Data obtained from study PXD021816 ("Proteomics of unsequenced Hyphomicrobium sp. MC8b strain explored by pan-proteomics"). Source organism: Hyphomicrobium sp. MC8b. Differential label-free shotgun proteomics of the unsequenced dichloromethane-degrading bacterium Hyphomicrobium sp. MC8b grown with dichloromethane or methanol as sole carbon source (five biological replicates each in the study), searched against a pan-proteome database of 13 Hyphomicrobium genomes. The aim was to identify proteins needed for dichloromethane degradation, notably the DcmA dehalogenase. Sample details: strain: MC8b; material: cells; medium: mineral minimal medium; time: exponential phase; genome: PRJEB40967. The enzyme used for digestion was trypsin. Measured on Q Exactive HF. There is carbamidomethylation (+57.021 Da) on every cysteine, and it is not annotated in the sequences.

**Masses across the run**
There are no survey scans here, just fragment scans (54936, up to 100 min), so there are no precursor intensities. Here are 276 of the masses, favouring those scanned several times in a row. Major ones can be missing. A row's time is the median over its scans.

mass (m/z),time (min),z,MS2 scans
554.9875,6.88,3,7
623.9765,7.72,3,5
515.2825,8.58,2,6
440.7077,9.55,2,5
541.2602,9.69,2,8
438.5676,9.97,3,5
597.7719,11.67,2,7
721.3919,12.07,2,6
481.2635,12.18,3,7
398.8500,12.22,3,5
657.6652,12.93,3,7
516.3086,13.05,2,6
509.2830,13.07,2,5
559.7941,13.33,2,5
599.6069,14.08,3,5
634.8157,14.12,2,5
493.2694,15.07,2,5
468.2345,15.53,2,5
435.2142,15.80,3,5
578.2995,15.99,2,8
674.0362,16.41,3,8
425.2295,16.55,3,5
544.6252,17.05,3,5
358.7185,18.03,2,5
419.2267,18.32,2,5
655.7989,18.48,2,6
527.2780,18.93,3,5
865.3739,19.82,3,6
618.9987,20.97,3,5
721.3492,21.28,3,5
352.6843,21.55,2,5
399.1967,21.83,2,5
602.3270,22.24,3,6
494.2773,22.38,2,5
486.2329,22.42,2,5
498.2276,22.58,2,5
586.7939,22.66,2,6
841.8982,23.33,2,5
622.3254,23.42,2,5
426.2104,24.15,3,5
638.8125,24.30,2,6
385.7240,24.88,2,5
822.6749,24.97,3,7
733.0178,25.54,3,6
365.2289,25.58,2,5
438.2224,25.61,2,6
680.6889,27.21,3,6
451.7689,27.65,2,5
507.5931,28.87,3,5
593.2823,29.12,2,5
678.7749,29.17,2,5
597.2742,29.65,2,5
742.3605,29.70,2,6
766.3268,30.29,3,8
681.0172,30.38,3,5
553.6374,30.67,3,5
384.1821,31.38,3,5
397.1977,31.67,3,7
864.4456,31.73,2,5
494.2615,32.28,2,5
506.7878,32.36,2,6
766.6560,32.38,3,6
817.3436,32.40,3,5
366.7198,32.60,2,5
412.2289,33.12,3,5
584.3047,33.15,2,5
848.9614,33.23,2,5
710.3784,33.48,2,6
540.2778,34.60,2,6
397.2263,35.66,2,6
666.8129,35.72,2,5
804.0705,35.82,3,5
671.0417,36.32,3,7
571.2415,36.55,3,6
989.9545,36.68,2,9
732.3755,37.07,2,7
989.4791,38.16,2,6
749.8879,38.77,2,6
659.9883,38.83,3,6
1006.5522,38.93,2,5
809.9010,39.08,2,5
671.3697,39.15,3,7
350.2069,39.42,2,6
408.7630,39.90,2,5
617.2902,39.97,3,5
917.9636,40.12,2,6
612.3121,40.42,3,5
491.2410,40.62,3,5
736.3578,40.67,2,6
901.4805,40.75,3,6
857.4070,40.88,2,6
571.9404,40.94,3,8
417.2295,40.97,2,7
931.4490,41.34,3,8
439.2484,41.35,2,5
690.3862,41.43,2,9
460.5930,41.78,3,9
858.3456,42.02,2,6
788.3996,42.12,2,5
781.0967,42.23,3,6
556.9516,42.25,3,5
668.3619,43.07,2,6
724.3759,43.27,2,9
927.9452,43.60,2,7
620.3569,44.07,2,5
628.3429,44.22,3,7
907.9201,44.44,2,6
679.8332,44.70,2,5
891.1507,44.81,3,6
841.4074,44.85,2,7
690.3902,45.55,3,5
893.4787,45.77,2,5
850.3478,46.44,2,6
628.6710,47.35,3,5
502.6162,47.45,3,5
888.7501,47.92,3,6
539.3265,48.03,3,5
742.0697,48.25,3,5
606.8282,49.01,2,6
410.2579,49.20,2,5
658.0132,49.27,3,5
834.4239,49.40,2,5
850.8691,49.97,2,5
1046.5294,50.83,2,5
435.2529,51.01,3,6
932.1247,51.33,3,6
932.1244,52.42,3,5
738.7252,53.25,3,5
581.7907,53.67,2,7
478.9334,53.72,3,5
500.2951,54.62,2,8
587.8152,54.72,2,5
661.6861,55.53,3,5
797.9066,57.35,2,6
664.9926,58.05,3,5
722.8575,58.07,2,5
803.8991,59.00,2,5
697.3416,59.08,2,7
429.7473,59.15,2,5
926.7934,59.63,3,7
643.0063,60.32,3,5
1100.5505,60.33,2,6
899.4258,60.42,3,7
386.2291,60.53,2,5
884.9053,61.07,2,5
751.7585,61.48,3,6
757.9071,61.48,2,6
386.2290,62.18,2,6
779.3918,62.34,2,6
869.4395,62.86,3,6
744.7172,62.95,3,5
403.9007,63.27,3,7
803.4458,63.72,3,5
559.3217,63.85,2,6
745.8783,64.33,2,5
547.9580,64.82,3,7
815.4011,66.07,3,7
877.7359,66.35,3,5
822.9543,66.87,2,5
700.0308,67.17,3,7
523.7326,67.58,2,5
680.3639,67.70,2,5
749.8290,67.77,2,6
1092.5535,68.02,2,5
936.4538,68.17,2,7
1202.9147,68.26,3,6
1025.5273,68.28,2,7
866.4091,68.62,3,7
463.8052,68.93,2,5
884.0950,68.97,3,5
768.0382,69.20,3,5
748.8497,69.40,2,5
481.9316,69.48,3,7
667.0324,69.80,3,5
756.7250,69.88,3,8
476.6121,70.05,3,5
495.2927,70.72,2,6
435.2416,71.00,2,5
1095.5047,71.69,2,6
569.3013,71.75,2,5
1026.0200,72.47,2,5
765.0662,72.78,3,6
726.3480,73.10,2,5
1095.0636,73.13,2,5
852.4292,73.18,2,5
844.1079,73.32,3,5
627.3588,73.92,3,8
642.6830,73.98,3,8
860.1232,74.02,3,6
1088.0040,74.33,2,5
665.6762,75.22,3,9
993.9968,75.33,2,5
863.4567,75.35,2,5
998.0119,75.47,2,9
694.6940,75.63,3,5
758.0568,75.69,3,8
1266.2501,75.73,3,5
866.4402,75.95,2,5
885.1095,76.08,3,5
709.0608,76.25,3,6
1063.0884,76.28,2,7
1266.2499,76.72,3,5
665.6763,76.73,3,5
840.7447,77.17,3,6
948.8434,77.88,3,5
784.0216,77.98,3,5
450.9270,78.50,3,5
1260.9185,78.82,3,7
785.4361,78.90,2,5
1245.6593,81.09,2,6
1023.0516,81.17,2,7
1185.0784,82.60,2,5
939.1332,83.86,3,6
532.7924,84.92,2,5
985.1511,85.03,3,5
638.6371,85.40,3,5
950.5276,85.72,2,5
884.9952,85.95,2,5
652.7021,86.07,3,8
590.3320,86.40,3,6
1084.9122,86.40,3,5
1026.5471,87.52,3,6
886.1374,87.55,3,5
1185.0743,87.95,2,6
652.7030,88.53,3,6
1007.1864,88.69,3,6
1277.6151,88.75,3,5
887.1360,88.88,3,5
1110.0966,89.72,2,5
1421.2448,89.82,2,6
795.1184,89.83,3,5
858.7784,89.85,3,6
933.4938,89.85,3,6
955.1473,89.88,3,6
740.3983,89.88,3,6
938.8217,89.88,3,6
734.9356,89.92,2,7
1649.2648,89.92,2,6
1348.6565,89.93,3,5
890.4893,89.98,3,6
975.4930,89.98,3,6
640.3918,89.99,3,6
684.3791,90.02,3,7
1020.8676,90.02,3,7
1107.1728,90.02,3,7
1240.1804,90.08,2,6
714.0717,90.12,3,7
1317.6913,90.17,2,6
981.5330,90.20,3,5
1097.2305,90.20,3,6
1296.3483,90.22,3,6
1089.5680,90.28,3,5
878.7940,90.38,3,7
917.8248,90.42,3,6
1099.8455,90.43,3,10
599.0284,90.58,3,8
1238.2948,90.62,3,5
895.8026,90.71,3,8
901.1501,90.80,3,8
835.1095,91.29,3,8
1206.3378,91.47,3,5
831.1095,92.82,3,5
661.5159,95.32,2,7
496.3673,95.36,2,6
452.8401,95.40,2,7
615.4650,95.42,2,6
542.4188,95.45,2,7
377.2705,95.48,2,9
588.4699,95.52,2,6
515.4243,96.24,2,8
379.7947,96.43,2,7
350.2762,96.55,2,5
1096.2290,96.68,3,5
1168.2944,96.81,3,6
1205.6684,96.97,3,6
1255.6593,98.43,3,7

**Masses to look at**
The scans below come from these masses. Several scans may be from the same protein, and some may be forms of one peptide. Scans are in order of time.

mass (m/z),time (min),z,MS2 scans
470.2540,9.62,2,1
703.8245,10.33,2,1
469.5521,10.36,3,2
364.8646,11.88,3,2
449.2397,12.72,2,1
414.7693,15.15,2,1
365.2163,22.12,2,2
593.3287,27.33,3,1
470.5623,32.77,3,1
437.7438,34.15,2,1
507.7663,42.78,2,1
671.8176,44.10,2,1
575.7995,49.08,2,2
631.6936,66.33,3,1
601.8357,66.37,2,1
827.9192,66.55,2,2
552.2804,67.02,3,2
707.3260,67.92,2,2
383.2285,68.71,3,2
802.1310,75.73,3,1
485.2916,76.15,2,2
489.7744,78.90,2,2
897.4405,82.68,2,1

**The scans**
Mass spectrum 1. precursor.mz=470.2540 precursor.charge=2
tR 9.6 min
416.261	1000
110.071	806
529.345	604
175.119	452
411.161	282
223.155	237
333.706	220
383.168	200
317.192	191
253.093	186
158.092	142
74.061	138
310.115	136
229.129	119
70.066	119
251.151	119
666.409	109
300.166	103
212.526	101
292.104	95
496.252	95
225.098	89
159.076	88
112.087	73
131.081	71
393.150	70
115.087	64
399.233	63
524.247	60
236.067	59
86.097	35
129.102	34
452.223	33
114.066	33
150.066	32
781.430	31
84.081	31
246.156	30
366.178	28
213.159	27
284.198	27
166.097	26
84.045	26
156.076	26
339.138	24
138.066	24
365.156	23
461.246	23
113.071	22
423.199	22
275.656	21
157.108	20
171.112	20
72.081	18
Identified fragments: {"immonium V": 72.081, "a_1": 74.061, "immonium L/I": 86.097, "immonium H": 110.071, "immonium R-NH3": 112.087, "a_2": 131.081, "y_1-H2O": 157.108, "y_1-NH3": 158.092, "b_2": 159.076, "int VA": 171.112, "y_1": 175.119, "int IV": 213.159, "int HI-CO": 223.155, "int DH-CO": 225.098, "y_2-NH3": 229.129, "y_2": 246.156, "int HI": 251.151, "int DH": 253.093, "int IVA": 284.198, "y_3-NH3": 300.166, "int GDH": 310.115, "y_3": 317.192, "y_6 2+": 333.706, "int DHI": 366.178, "a_4": 383.168, "b_4-H2O": 393.150, "y_4-NH3": 399.233, "b_4": 411.161, "y_4": 416.261, "int GDHI": 423.199, "p-H2O 2+": 461.246, "a_5": 496.252, "b_5": 524.247, "y_5": 529.345, "y_6": 666.409, "y_7": 781.430}
Suggested sequence: TGDHIVAAR - very high, 99%
Source protein: a variant or close relative of O-succinylhomoserine sulfhydrylase (metZ, A0A1I7MTH9, Hyphomicrobium facile)

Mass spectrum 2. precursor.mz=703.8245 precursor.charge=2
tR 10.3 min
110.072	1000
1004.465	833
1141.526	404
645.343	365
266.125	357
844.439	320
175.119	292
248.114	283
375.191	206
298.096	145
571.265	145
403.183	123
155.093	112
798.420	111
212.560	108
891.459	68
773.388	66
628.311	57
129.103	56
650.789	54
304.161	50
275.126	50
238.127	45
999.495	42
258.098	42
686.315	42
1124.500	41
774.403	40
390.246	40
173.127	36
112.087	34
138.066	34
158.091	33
Identified fragments: {"immonium H": 110.072, "immonium R-NH3": 112.087, "y_1-NH3": 158.091, "y_1": 175.119, "a_3": 238.127, "b_3-H2O": 248.114, "b_3": 266.125, "int HH": 275.126, "int HC": 298.096, "y_2": 304.161, "a_4": 375.191, "b_4": 403.183, "y_9 2+": 571.265, "y_5-NH3": 628.311, "y_5": 645.343, "y_6": 773.388, "y_7": 844.439, "y_8": 1004.465, "y_9-NH3": 1124.500, "y_9": 1141.526}
Suggested sequence: AGHHCAQPLMER - very high, 99%
Source protein: cysteine desulfurase (SAMN04488557_0947, A0A1I7N0K4, Hyphomicrobium facile)

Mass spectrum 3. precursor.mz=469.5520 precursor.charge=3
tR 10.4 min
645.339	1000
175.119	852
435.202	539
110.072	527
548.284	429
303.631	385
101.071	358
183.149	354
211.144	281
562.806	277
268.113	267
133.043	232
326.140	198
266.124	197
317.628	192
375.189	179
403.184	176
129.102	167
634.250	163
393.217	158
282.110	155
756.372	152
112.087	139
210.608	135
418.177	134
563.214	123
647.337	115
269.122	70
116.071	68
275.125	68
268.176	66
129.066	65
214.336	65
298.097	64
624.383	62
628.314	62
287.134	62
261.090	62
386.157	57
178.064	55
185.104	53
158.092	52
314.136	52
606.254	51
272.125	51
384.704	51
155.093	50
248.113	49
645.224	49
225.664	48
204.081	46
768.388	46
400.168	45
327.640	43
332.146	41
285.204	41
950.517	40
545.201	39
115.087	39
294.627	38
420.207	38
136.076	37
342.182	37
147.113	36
The same neutral mass as scan 2, at another charge and at about the same time. Recurring here: scan 2's b_3, b_4, y_1 and y_5.
Identified fragments: {"a_2": 101.071, "immonium H": 110.072, "immonium R-NH3": 112.087, "b_2": 129.066, "immonium C(cam)": 133.043, "y_1-NH3": 158.092, "y_1": 175.119, "int PL-CO": 183.149, "int PL": 211.144, "b_3-H2O": 248.113, "int ME": 261.090, "b_3": 266.124, "int HH": 275.125, "b_5 2+": 282.110, "y_2-NH3": 287.134, "int HC": 298.097, "b_6 2+": 317.628, "int GHH": 332.146, "int PLM": 342.182, "a_4": 375.189, "b_4": 403.184, "y_3-NH3": 418.177, "y_3": 435.202, "b_5-H2O": 545.201, "y_4": 548.284, "b_5": 563.214, "a_6": 606.254, "y_5-NH3": 628.314, "b_6": 634.250, "y_5": 645.339, "y_6-NH3": 756.372}
Suggested sequence: AGHHCAQPLMER - very high, 99%
Source protein: cysteine desulfurase (SAMN04488557_0947, A0A1I7N0K4, Hyphomicrobium facile)

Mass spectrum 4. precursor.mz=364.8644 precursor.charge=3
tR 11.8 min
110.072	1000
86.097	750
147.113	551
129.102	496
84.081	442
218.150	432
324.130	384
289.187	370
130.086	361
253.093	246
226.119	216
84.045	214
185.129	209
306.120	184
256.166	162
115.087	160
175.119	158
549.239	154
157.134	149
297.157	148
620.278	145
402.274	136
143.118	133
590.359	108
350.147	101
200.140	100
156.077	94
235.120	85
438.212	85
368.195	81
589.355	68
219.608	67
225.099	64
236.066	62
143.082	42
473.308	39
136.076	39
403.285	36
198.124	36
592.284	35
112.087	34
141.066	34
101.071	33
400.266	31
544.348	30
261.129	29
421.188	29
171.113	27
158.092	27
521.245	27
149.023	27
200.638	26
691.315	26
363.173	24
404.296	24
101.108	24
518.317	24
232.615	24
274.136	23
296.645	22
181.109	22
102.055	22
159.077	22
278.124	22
Identified fragments: {"immonium Q-NH3": 84.045, "immonium K-NH3": 84.081, "immonium L/I": 86.097, "immonium Q": 101.071, "immonium K": 101.108, "immonium H": 110.072, "int AA-CO": 115.087, "y_1-H2O": 129.102, "y_1-NH3": 130.086, "int AA": 143.082, "y_1": 147.113, "int AL-CO": 157.134, "a_2": 159.077, "int AL": 185.129, "int PQ-CO": 198.124, "y_2-H2O": 200.140, "y_2": 218.150, "int DH-CO": 225.099, "int PQ": 226.119, "int HP": 235.120, "int DH": 253.093, "int AAL": 256.166, "y_3": 289.187, "int PQA": 297.157, "b_3-H2O": 306.120, "b_3": 324.130, "int DHP": 350.147, "int PQAA": 368.195, "y_4": 402.274, "b_4": 421.188, "y_5": 473.308, "a_5": 521.245, "y_6": 544.348, "b_5": 549.239, "a_6": 592.284, "b_6": 620.278, "b_7": 691.315}
Suggested sequence: ADHPQAALAAK - very high, 99%
Source protein: O-succinylhomoserine sulfhydrylase (metZ, A0A1I7MTH9, Hyphomicrobium facile)

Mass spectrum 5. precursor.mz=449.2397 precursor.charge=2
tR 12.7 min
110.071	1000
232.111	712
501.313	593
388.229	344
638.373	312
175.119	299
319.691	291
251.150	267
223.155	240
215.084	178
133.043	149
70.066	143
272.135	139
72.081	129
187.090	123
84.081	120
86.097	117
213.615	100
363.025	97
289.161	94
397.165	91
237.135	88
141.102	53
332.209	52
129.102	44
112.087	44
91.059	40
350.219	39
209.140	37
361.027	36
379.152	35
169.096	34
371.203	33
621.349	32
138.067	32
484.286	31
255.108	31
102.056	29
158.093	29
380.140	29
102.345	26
Identified fragments: {"immonium V": 72.081, "immonium L/I": 86.097, "immonium H": 110.071, "immonium R-NH3": 112.087, "a_1": 133.043, "y_1-NH3": 158.093, "y_1": 175.119, "int VH-CO": 209.140, "int HI-CO": 223.155, "a_2": 232.111, "int VH": 237.135, "int HI": 251.150, "y_2-NH3": 272.135, "y_2": 289.161, "y_5 2+": 319.691, "int VHI": 350.219, "y_3-NH3": 371.203, "b_3-H2O": 379.152, "y_3": 388.229, "b_3": 397.165, "y_4-NH3": 484.286, "y_4": 501.313, "y_5-NH3": 621.349, "y_5": 638.373}
Suggested sequence: CVHIVNR - very high, 99%
Source protein: MOSC domain-containing protein (SAMN04488557_3648, A0A1I7NU77, Hyphomicrobium facile)

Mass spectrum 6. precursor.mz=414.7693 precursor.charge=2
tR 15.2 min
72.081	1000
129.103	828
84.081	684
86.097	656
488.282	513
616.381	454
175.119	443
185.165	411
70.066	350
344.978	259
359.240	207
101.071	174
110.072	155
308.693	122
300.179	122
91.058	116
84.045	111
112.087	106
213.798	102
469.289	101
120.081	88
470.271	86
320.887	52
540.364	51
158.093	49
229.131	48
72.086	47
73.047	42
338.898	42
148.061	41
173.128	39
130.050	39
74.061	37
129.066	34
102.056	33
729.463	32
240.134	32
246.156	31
Identified fragments: {"immonium V": 72.081, "immonium E-H2O": 84.045, "immonium K-NH3": 84.081, "immonium L/I": 86.097, "immonium E": 102.056, "immonium R-NH3": 112.087, "y_1-NH3": 158.093, "y_1": 175.119, "a_2": 185.165, "y_5-NH3 2+": 300.179, "y_5 2+": 308.693, "y_3": 359.240, "y_4-H2O": 470.271, "y_4": 488.282, "y_5": 616.381, "y_6": 729.463}
Suggested sequence: VLKEALR - high, 90%
Source protein: Cytochrome P450 (HYPDE_35128, N0B8T3, Hyphomicrobium denitrificans)

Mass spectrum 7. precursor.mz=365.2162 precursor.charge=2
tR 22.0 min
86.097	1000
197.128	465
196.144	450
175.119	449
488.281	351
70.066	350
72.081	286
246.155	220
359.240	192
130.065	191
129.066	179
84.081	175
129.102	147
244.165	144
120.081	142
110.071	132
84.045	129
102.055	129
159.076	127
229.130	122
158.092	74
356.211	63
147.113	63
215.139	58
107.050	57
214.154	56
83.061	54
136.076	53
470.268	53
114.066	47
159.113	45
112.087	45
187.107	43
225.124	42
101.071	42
Identified fragments: {"immonium E-H2O": 84.045, "immonium L/I": 86.097, "a_2": 101.071, "immonium E": 102.055, "immonium R-NH3": 112.087, "b_2": 129.066, "y_1-NH3": 158.092, "y_1": 175.119, "a_3": 214.154, "y_2-NH3": 229.130, "y_2": 246.155, "p-H2O 2+": 356.211, "y_3": 359.240, "y_4-H2O": 470.268, "y_4": 488.281}
Suggested sequence: AGIEIAR - very high, 98%
Source protein: MOSC domain-containing protein (SAMN04488557_3648, A0A1I7NU77, Hyphomicrobium facile)

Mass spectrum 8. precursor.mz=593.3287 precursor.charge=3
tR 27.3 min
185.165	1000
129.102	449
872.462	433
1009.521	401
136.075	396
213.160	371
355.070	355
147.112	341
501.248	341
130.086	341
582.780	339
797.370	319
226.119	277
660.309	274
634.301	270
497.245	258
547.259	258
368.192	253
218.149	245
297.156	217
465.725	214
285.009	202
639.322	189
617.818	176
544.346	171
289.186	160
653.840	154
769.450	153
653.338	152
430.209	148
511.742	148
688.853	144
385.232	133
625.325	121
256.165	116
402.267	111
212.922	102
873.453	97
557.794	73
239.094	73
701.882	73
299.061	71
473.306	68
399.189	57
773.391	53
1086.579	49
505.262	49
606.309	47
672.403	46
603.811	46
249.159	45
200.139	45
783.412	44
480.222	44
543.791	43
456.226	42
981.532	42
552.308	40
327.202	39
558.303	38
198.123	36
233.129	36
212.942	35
Compared with scan 4, the neutral mass is about 685.39 Da heavier. The peaks in common include that scan's y_1, y_2, y_3, y_4, y_5 and y_6. Moved by the same mass: that scan's b_3 to 1009.521 (b_9 here).
Identified fragments: {"y_1-H2O": 129.102, "y_1-NH3": 130.086, "immonium Y": 136.075, "y_1": 147.112, "a_2": 185.165, "int PQ-CO": 198.123, "y_2-H2O": 200.139, "b_2": 213.160, "y_2": 218.149, "int PQ": 226.119, "int AAL": 256.165, "y_3": 289.186, "int PQA": 297.156, "int AALA": 327.202, "int PQAA": 368.192, "y_8 2+": 385.232, "y_4": 402.267, "y_5": 473.306, "int PGRAD": 497.245, "b_9 2+": 505.262, "y_6": 544.346, "b_11 2+": 617.818, "int PGRADH": 634.301, "b_12 2+": 653.338, "b_12 2+ 13C": 653.840, "y_7": 672.403, "b_13 2+": 688.853, "y_14 2+": 701.882, "y_8": 769.450, "y_15 2+": 783.412, "b_8": 872.462, "b_9": 1009.521}
Suggested sequence: VIYPGRADHPQAALAAK - very high, 99%
Source protein: O-succinylhomoserine sulfhydrylase (metZ, A0A1I7MTH9, Hyphomicrobium facile)

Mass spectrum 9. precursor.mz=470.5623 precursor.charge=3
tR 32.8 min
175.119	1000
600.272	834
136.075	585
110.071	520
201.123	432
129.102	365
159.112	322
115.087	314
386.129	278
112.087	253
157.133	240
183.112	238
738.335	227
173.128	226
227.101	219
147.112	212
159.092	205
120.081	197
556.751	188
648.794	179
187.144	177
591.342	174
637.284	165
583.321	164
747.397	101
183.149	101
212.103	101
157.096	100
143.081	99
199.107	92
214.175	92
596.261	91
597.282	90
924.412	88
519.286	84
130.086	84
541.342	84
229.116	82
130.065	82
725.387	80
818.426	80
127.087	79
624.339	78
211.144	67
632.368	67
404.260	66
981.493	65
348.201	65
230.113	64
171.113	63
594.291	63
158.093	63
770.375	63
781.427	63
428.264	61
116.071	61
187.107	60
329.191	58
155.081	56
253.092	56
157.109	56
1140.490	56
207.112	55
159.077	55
Identified fragments: -
Suggested sequence: unidentified

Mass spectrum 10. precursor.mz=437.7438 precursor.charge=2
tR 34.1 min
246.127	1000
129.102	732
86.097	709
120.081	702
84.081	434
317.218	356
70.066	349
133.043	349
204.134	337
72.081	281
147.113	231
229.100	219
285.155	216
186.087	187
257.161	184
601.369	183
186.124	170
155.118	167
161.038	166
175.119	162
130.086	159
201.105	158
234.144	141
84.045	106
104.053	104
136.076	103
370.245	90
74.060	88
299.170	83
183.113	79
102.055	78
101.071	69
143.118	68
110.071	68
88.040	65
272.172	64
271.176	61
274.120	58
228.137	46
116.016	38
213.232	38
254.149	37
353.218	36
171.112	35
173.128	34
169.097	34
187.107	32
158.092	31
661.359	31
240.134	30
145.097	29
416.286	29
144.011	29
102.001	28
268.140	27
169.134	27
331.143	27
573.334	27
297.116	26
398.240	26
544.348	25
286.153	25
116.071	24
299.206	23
Identified fragments: {"immonium V": 72.081, "immonium K-NH3": 84.081, "immonium L/I": 86.097, "y_1-H2O": 129.102, "y_1-NH3": 130.086, "a_1": 133.043, "y_1": 147.113, "int GGA": 186.087, "y_2-H2O": 186.124, "y_2-NH3": 187.107, "y_2": 204.134, "a_2": 246.127, "b_2": 274.120, "int GGAV": 285.155, "int LGGA": 299.170, "y_3-H2O": 299.206, "y_3": 317.218, "b_3": 331.143, "y_4": 416.286, "y_6": 544.348, "y_7": 601.369}
Suggested sequence: CLGGAVLGK - very high, 99%
Source protein: O-succinylhomoserine sulfhydrylase (metZ, A0A1I7MTH9, Hyphomicrobium facile)

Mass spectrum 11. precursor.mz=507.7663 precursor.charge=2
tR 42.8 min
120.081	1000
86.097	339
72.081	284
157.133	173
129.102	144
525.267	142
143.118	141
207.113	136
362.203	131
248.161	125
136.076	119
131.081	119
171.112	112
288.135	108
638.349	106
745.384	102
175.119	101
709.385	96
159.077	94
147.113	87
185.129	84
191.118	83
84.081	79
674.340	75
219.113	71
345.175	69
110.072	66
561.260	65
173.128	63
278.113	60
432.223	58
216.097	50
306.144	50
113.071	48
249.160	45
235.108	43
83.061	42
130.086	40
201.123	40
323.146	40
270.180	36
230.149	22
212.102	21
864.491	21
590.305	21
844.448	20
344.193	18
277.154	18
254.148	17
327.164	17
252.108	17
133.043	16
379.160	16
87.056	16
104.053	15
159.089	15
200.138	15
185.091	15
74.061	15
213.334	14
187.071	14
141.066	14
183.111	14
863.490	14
Identified fragments: {"immonium T": 74.061, "immonium K-NH3": 84.081, "immonium L/I": 86.097, "immonium N": 87.056, "immonium F": 120.081, "y_1-H2O": 129.102, "y_1-NH3": 130.086, "a_2": 131.081, "immonium Y": 136.076, "b_2-H2O": 141.066, "y_1": 147.113, "int AL-CO": 157.133, "b_2": 159.077, "int AL": 185.129, "int FA-CO": 191.118, "int SF-CO": 207.113, "int NT": 216.097, "int FA": 219.113, "y_2-H2O": 230.149, "int SF": 235.108, "y_2": 248.161, "int LY-CO": 249.160, "int LY": 277.154, "int YN": 278.113, "b_3-H2O": 288.135, "b_3": 306.144, "y_3-H2O": 344.193, "y_3-NH3": 345.175, "y_3": 362.203, "int YNT": 379.160, "y_4": 525.267, "y_5": 638.349, "y_6": 709.385}
Suggested sequence: ASFALYNTK - very high, 99%
Source protein: cysteine desulfurase (SAMN04488557_0947, A0A1I7N0K4, Hyphomicrobium facile)
Probable second peptide in the scan: GLVALEAGER, 2+, precursor 507.78. Ions: b_2 171.112, y_1 175.119, b_3 270.180, y_4 432.223, y_5 561.260, y_7 745.384, y_8 844.448

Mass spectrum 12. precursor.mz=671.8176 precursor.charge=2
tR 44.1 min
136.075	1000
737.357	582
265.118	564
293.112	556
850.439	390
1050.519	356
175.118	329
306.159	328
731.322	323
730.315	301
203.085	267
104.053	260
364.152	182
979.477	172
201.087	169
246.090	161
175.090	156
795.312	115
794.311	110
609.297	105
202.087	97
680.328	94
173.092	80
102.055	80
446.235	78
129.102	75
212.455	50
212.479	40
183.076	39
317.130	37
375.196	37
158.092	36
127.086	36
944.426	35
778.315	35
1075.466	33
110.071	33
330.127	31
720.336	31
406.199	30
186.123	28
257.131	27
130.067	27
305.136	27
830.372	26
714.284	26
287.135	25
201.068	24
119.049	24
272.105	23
Identified fragments: {"immonium E": 102.055, "immonium Y": 136.075, "y_1-NH3": 158.092, "int EA-CO": 173.092, "y_1": 175.118, "int EA-H2O": 183.076, "int EA": 201.087, "a_2": 265.118, "y_2-NH3": 287.135, "b_2": 293.112, "int EAE": 330.127, "b_3": 364.152, "y_3": 375.196, "y_4": 446.235, "y_5": 609.297, "y_6": 680.328, "y_7-NH3": 720.336, "y_7": 737.357, "y_8": 850.439, "y_9": 979.477, "y_10": 1050.519}
Suggested sequence: YEAELGAYAAER - very high, 99%
Source protein: cysteine desulfurase (SAMN04488557_0947, A0A1I7N0K4, Hyphomicrobium facile)

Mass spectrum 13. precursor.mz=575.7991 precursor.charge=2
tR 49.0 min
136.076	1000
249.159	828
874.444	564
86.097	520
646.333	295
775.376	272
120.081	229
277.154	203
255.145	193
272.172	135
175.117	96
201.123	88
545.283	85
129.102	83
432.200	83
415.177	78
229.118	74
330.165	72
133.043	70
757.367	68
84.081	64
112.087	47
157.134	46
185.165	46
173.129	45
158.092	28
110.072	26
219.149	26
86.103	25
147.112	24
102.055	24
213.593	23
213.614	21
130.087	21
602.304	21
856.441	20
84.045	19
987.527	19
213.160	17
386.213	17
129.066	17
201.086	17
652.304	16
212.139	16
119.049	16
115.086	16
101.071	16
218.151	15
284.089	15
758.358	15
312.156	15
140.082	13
Identified fragments: {"immonium E-H2O": 84.045, "immonium L/I": 86.097, "immonium E": 102.055, "immonium R-NH3": 112.087, "immonium C(cam)": 133.043, "immonium Y": 136.076, "y_1-NH3": 158.092, "y_1": 175.117, "int IV-CO": 185.165, "int VE-CO": 201.123, "int IV": 213.160, "int VE": 229.118, "a_2": 249.159, "y_2-NH3": 255.145, "y_2": 272.172, "b_2": 277.154, "int VET-H2O": 312.156, "int VET": 330.165, "y_3-NH3": 415.177, "y_3": 432.200, "y_4": 545.283, "y_5": 646.333, "y_6-H2O": 757.367, "y_6": 775.376, "y_7-H2O": 856.441, "y_7": 874.444, "y_8": 987.527}
Suggested sequence: YIVETLCPR - very high, 99%
Source protein: O-succinylhomoserine sulfhydrylase (metZ, A0A1I7MTH9, Hyphomicrobium facile)

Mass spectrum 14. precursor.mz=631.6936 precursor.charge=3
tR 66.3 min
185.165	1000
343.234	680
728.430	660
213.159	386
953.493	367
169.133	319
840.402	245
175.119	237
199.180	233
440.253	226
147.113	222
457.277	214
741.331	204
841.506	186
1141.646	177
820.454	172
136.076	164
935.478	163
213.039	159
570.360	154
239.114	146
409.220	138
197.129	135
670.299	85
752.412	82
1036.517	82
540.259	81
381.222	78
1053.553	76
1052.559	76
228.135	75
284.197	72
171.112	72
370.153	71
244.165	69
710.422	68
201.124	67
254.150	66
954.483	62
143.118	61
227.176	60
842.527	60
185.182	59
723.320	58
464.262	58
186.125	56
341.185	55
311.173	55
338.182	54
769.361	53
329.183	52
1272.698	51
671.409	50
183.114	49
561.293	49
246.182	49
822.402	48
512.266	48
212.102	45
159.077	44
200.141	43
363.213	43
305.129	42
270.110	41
Identified fragments: {"int VA-CO": 143.118, "y_1": 147.113, "int GT": 159.077, "int PV-CO": 169.133, "int VA": 171.112, "int VT-H2O": 183.114, "a_2": 185.165, "int PV": 197.129, "int IN-CO": 200.141, "int VT": 201.124, "int NP": 212.102, "b_2": 213.159, "int IN": 228.135, "int TH": 239.114, "y_2": 246.182, "b_3": 284.197, "int NPV": 311.173, "int TIN": 329.183, "int VTH": 338.182, "y_3": 343.234, "int THM": 370.153, "int AVTH": 409.220, "y_4-NH3": 440.253, "y_4": 457.277, "y_5": 570.360, "y_6": 671.409, "y_7-H2O": 710.422, "y_7": 728.430, "b_7": 752.412, "b_9-H2O": 935.478, "b_9": 953.493, "b_10": 1052.559, "b_10 13C": 1053.553, "y_12": 1272.698}
Suggested sequence: LVAVTHMSNVLGTINPVK - very high, 99%
Source protein: cysteine desulfurase (SAMN04488557_0947, A0A1I7N0K4, Hyphomicrobium facile)

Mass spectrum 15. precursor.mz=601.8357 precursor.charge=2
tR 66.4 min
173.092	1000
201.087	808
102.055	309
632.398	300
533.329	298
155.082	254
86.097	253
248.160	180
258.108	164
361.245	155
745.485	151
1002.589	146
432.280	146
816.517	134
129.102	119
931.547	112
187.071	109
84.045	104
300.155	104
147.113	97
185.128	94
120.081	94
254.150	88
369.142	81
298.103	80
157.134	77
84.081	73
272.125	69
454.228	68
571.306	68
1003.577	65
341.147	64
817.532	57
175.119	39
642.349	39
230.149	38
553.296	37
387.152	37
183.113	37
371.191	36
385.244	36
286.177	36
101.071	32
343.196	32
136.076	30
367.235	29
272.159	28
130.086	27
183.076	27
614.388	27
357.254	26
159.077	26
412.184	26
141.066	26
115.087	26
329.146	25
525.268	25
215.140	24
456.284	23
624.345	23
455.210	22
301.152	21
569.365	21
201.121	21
Identified fragments: {"immonium E-H2O": 84.045, "immonium K-NH3": 84.081, "immonium L/I": 86.097, "immonium E": 102.055, "y_1-H2O": 129.102, "y_1-NH3": 130.086, "y_1": 147.113, "int AL-CO": 157.134, "int AD-CO": 159.077, "a_2": 173.092, "b_2-H2O": 183.076, "int AL": 185.128, "int AD": 187.071, "b_2": 201.087, "int LT": 215.140, "y_2-H2O": 230.149, "y_2": 248.160, "int VTA-H2O": 254.150, "int ADA": 258.108, "b_3": 272.125, "int VTA": 272.159, "int TAL": 286.177, "int DAL": 300.155, "y_3": 361.245, "b_4-H2O": 369.142, "int ADAL": 371.191, "int ALVT": 385.244, "b_4": 387.152, "y_4": 432.280, "y_5": 533.329, "y_6-H2O": 614.388, "y_6": 632.398, "y_7": 745.485, "y_8": 816.517, "y_9": 931.547, "y_10": 1002.589}
Suggested sequence: AEADALVTALTK - very high, 99%
Source protein: a variant or close relative of cysteine desulfurase (SAMN04488557_0947, A0A1I7N0K4, Hyphomicrobium facile)

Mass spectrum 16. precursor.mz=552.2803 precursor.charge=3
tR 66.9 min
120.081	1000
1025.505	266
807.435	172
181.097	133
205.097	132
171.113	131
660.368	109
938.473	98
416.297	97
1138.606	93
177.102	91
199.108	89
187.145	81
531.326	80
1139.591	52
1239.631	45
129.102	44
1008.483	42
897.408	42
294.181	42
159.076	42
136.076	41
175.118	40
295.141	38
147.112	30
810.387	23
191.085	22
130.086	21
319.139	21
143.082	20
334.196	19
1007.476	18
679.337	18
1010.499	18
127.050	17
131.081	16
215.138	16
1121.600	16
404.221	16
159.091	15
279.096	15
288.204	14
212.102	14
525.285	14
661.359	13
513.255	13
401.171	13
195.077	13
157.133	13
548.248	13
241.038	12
Identified fragments: {"immonium F": 120.081, "y_1-H2O": 129.102, "y_1-NH3": 130.086, "y_1": 147.112, "int PT-CO": 171.113, "a_2": 177.102, "int PT-H2O": 181.097, "int TI-CO": 187.145, "int PT": 199.108, "b_2": 205.097, "int NP": 212.102, "int TI": 215.138, "b_3": 319.139, "y_6 2+": 404.221, "y_3": 416.297, "y_8 2+": 513.255, "y_4": 531.326, "int FEDR": 548.248, "y_5": 660.368, "y_6": 807.435, "y_7": 938.473, "y_8-NH3": 1008.483, "y_8": 1025.505, "y_9": 1138.606, "y_10": 1239.631}
Suggested sequence: FGNPTISMFEDRLK - very high, 99%
Source protein: O-succinylhomoserine sulfhydrylase (metZ, A0A1I7MTH9, Hyphomicrobium facile)

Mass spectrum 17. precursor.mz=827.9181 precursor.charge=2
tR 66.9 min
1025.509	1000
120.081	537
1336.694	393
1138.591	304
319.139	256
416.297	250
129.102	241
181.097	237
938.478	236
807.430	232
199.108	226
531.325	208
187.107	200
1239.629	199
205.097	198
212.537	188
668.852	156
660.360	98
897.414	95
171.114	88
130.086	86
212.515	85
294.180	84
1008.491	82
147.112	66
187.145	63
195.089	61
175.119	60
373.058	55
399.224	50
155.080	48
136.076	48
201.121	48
The same neutral mass as scan 16, in a different charge state and at about the same time. Recurring here: that scan's y_3, y_4, y_5, y_6, y_7, y_8, y_9 and y_10.
Identified fragments: {"immonium F": 120.081, "y_1-H2O": 129.102, "y_1-NH3": 130.086, "y_1": 147.112, "int PT-CO": 171.114, "int PT-H2O": 181.097, "int PT": 199.108, "int IS": 201.121, "b_2": 205.097, "b_3": 319.139, "int PTIS": 399.224, "y_3": 416.297, "y_4": 531.325, "y_5": 660.360, "y_11 2+": 668.852, "y_6": 807.430, "y_7": 938.478, "y_8-NH3": 1008.491, "y_8": 1025.509, "y_9": 1138.591, "y_10": 1239.629, "y_11": 1336.694}
Suggested sequence: FGNPTISMFEDRLK - very high, 99%
Source protein: O-succinylhomoserine sulfhydrylase (metZ, A0A1I7MTH9, Hyphomicrobium facile)

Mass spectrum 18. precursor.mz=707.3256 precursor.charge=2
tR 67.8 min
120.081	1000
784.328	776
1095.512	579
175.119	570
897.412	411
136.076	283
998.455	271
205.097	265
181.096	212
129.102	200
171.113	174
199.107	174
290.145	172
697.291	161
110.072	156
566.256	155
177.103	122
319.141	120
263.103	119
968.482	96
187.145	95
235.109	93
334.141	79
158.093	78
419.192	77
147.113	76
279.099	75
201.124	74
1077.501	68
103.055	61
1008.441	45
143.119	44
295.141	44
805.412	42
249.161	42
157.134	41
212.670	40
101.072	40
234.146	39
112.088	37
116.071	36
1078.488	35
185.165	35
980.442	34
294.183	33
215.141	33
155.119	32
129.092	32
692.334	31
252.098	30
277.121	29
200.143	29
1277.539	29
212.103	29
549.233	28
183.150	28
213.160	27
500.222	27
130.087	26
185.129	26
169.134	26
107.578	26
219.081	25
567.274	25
Relative to scan 16, the neutral mass is about 241.18 Da lighter. Shared peaks include that scan's b_2 and b_3. Shifted by that mass: scan 16's y_3 to 175.119 (y_1 here), y_4 to 290.145 (y_2 here), y_5 to 419.192 (y_3 here), y_6 to 566.256 (y_4 here), y_7 to 697.291 (y_5 here).
Identified fragments: {"immonium R-NH3": 112.088, "immonium F": 120.081, "y_1-NH3": 158.093, "int PT-CO": 171.113, "y_1": 175.119, "a_2": 177.103, "int PT-H2O": 181.096, "int TI-CO": 187.145, "int PT": 199.107, "int IS": 201.124, "b_2": 205.097, "int NP": 212.103, "int TI": 215.141, "int SM": 219.081, "y_2": 290.145, "b_3": 319.141, "y_3": 419.192, "y_4-NH3": 549.233, "y_4": 566.256, "y_5": 697.291, "y_6": 784.328, "y_7": 897.412, "y_8-H2O": 980.442, "y_8": 998.455, "y_9-H2O": 1077.501, "y_9-NH3": 1078.488, "y_9": 1095.512}
Suggested sequence: FGNPTISMFEDR - very high, 99%
Source protein: O-succinylhomoserine sulfhydrylase (metZ, A0A1I7MTH9, Hyphomicrobium facile)

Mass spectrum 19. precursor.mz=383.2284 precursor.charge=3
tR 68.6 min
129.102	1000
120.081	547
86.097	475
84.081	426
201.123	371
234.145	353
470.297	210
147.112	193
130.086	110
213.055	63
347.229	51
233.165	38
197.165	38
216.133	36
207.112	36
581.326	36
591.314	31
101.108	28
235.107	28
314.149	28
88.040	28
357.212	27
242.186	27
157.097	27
Identified fragments: {"immonium K-NH3": 84.081, "immonium L/I": 86.097, "a_1": 88.040, "immonium K": 101.108, "immonium F": 120.081, "y_1-H2O": 129.102, "y_1-NH3": 130.086, "y_1": 147.112, "a_2": 201.123, "int SF-CO": 207.112, "y_2-H2O": 216.133, "y_2": 234.145, "int SF": 235.107, "int LK": 242.186, "y_3": 347.229, "b_3": 357.212, "b_4": 470.297, "y_5": 581.326}
Suggested sequence: DLKIPSFLSK - very high, 99%
Source protein: MOSC domain-containing protein (SAMN04488557_3648, A0A1I7NU77, Hyphomicrobium facile)

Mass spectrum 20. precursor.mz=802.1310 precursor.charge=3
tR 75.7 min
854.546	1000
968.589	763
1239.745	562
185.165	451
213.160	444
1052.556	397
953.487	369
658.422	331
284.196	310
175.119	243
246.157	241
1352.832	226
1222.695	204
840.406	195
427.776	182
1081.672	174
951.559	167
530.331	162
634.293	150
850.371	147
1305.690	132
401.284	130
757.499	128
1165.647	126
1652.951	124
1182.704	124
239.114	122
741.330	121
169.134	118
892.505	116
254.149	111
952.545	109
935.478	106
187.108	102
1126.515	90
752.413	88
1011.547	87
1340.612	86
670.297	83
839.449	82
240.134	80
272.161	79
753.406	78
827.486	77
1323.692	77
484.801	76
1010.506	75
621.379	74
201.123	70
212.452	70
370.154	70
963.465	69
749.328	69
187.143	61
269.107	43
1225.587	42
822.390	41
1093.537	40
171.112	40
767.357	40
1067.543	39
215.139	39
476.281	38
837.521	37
Relative to scan 14, this peptide measures about 511.31 Da heavier. Recurring here: that scan's b_2, b_3, b_7, b_9 and b_10. Moved by the same mass: scan 14's y_1 to 658.422 (y_5 here), y_2 to 757.499 (y_6 here), y_3 to 854.546 (y_7 here), y_4 to 968.589 (y_8 here), y_5 to 1081.672 (y_9 here).
Identified fragments: {"int VA": 171.112, "y_1": 175.119, "a_2": 185.165, "int TI-CO": 187.143, "int VT": 201.123, "b_2": 213.160, "int TI": 215.139, "int TH": 239.114, "int AVT-H2O": 254.149, "int HM": 269.107, "int AVT": 272.161, "b_3": 284.196, "int THM": 370.154, "y_3": 401.284, "y_7 2+": 427.776, "y_8-NH3 2+": 476.281, "y_8 2+": 484.801, "y_4": 530.331, "b_6": 621.379, "y_5": 658.422, "b_7": 752.413, "y_6": 757.499, "y_7-NH3": 837.521, "b_8": 839.449, "y_7": 854.546, "y_16 2+": 892.505, "b_9-H2O": 935.478, "y_8-NH3": 951.559, "b_9": 953.487, "y_8": 968.589, "y_18 2+": 1011.547, "b_10": 1052.556, "y_9": 1081.672, "b_11": 1165.647, "y_10": 1182.704, "y_11-NH3": 1222.695, "y_11": 1239.745, "b_13-H2O": 1305.690, "b_13": 1323.692, "y_12": 1352.832, "y_15": 1652.951}
Suggested sequence: LVAVTHMSNVLGTINPVKEIIR - very high, 99%
Source protein: cysteine desulfurase (SAMN04488557_0947, A0A1I7N0K4, Hyphomicrobium facile)

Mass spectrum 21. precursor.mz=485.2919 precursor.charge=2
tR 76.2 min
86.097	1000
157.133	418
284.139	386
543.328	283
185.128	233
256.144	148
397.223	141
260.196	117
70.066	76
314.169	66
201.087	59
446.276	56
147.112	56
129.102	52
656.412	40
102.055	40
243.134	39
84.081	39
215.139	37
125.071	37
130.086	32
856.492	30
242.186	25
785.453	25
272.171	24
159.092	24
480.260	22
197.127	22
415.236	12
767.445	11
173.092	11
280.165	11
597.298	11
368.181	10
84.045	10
Identified fragments: {"immonium P": 70.066, "immonium E-H2O": 84.045, "immonium K-NH3": 84.081, "immonium L/I": 86.097, "immonium E": 102.055, "y_1-H2O": 129.102, "y_1-NH3": 130.086, "y_1": 147.112, "a_2": 157.133, "immonium W": 159.092, "int AE-CO": 173.092, "b_2": 185.128, "int AE": 201.087, "int EL-CO": 215.139, "y_2-H2O": 242.186, "int EL": 243.134, "int PW-CO": 256.144, "y_2": 260.196, "y_4 2+": 272.171, "int PW": 284.139, "b_3": 314.169, "int LPW": 397.223, "y_3": 446.276, "y_4": 543.328, "y_5": 656.412, "y_6-H2O": 767.445, "y_6": 785.453, "y_7": 856.492}
Suggested sequence: LAELPWLK - very high, 99%
Source protein: cysteine desulfurase (SAMN04488557_0947, A0A1I7N0K4, Hyphomicrobium facile)

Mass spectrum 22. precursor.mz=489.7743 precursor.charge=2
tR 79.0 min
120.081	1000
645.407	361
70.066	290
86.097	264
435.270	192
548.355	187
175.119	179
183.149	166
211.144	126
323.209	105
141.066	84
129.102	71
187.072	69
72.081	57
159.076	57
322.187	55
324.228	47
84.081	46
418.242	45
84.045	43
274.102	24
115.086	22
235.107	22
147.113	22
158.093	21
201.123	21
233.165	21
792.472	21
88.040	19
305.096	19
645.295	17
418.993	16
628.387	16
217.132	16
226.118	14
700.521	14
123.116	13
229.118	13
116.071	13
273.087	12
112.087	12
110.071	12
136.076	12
Identified fragments: {"immonium P": 70.066, "immonium L/I": 86.097, "immonium D": 88.040, "immonium R-NH3": 112.087, "immonium F": 120.081, "y_1-NH3": 158.093, "a_2": 159.076, "y_1": 175.119, "int PI-CO": 183.149, "b_2": 187.072, "int PI": 211.144, "y_2": 322.187, "y_5 2+": 323.209, "int PIL": 324.228, "y_3-NH3": 418.242, "y_3": 435.270, "y_4": 548.355, "y_5-NH3": 628.387, "y_5": 645.407, "y_6": 792.472}
Suggested sequence: ADFPILFR - very high, 99%
Source protein: cysteine desulfurase (SAMN04488557_0947, A0A1I7N0K4, Hyphomicrobium facile)

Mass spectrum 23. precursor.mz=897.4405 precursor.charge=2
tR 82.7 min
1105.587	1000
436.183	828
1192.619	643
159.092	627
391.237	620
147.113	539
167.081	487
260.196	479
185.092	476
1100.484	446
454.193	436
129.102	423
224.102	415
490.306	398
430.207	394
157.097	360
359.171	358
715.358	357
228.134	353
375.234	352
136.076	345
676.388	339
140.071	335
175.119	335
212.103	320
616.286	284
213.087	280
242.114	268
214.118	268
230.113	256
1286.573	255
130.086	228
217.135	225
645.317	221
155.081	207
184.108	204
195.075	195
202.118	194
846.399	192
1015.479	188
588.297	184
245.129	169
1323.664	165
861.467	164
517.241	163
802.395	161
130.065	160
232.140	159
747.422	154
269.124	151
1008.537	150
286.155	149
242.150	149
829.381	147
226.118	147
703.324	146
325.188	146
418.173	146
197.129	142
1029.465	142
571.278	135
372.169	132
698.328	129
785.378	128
Identified fragments: {"y_1-H2O": 129.102, "y_1-NH3": 130.086, "y_1": 147.113, "int GP": 155.081, "int PS-CO": 157.097, "immonium W": 159.092, "int PS-H2O": 167.081, "int PS": 185.092, "a_2": 202.118, "b_2-H2O": 212.103, "b_2-NH3": 213.087, "int PF-CO": 217.135, "int GPS-H2O": 224.102, "b_2": 230.113, "int GPS": 242.114, "int PF": 245.129, "y_2": 260.196, "b_3-H2O": 269.124, "int WV": 286.155, "int PFN": 359.171, "int NAW": 372.169, "y_3": 391.237, "int PFNA": 430.207, "b_5-NH3": 454.193, "y_4": 490.306, "y_10-NH3 2+": 588.297, "int PFNAW": 616.286, "y_5": 676.388, "int PFNAWV": 715.358, "y_6": 747.422, "y_7": 861.467, "y_8": 1008.537, "b_11-H2O": 1100.484, "y_9": 1105.587, "y_10": 1192.619, "b_12-H2O": 1286.573, "y_11": 1323.664}
Suggested sequence: QTGPSMSPFNAWVMLK - very high, 99%
Source protein: O-succinylhomoserine sulfhydrylase (metZ, A0A1I7MTH9, Hyphomicrobium facile)

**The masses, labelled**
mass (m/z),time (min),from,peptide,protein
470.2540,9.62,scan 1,TGDHIVAAR,a variant or close relative of metZ
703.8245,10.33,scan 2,AGHHCAQPLMER,cysteine desulfurase (A0A1I7N0K4)
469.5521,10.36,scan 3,AGHHCAQPLMER,cysteine desulfurase (A0A1I7N0K4)
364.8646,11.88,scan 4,ADHPQAALAAK,metZ
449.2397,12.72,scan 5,CVHIVNR,MOSC domain-containing protein (A0A1I7NU77)
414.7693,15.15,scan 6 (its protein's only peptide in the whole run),VLKEALR,Cytochrome P450 (N0B8T3) (rests on one peptide)
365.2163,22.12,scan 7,AGIEIAR,MOSC domain-containing protein (A0A1I7NU77)
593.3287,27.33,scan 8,VIYPGRADHPQAALAAK,metZ
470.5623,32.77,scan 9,unassigned,-
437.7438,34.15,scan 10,CLGGAVLGK,metZ
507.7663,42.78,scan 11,ASFALYNTK,cysteine desulfurase (A0A1I7N0K4)
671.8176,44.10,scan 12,YEAELGAYAAER,cysteine desulfurase (A0A1I7N0K4)
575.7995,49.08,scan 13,YIVETLCPR,metZ
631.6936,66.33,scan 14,LVAVTHMSNVLGTINPVK,cysteine desulfurase (A0A1I7N0K4)
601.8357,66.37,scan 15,AEADALVTALTK,a variant or close relative of cysteine desulfurase (A0A1I7N0K4)
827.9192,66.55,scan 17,FGNPTISMFEDRLK,metZ
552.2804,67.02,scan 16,FGNPTISMFEDRLK,metZ
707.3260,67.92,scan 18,FGNPTISMFEDR,metZ
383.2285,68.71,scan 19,DLKIPSFLSK,MOSC domain-containing protein (A0A1I7NU77)
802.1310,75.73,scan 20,LVAVTHMSNVLGTINPVKEIIR,cysteine desulfurase (A0A1I7N0K4)
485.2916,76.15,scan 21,LAELPWLK,cysteine desulfurase (A0A1I7N0K4)
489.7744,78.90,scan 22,ADFPILFR,cysteine desulfurase (A0A1I7N0K4)
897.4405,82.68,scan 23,QTGPSMSPFNAWVMLK,metZ

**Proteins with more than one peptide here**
- Scans 1, 4, 8, 10, 13, 16, 17, 18 and 23: 8 peptides of O-succinylhomoserine sulfhydrylase (metZ, A0A1I7MTH9, Hyphomicrobium facile) or of its close relatives.
- Scans 2, 3, 11, 12, 14, 15, 20, 21 and 22: 8 peptides of cysteine desulfurase (SAMN04488557_0947, A0A1I7N0K4, Hyphomicrobium facile) or of its close relatives.
- Scans 5, 7 and 19: 3 peptides of MOSC domain-containing protein (SAMN04488557_3648, A0A1I7NU77, Hyphomicrobium facile). These scans cover residues 92-98, 143-149 and 220-229 of its 258 residues.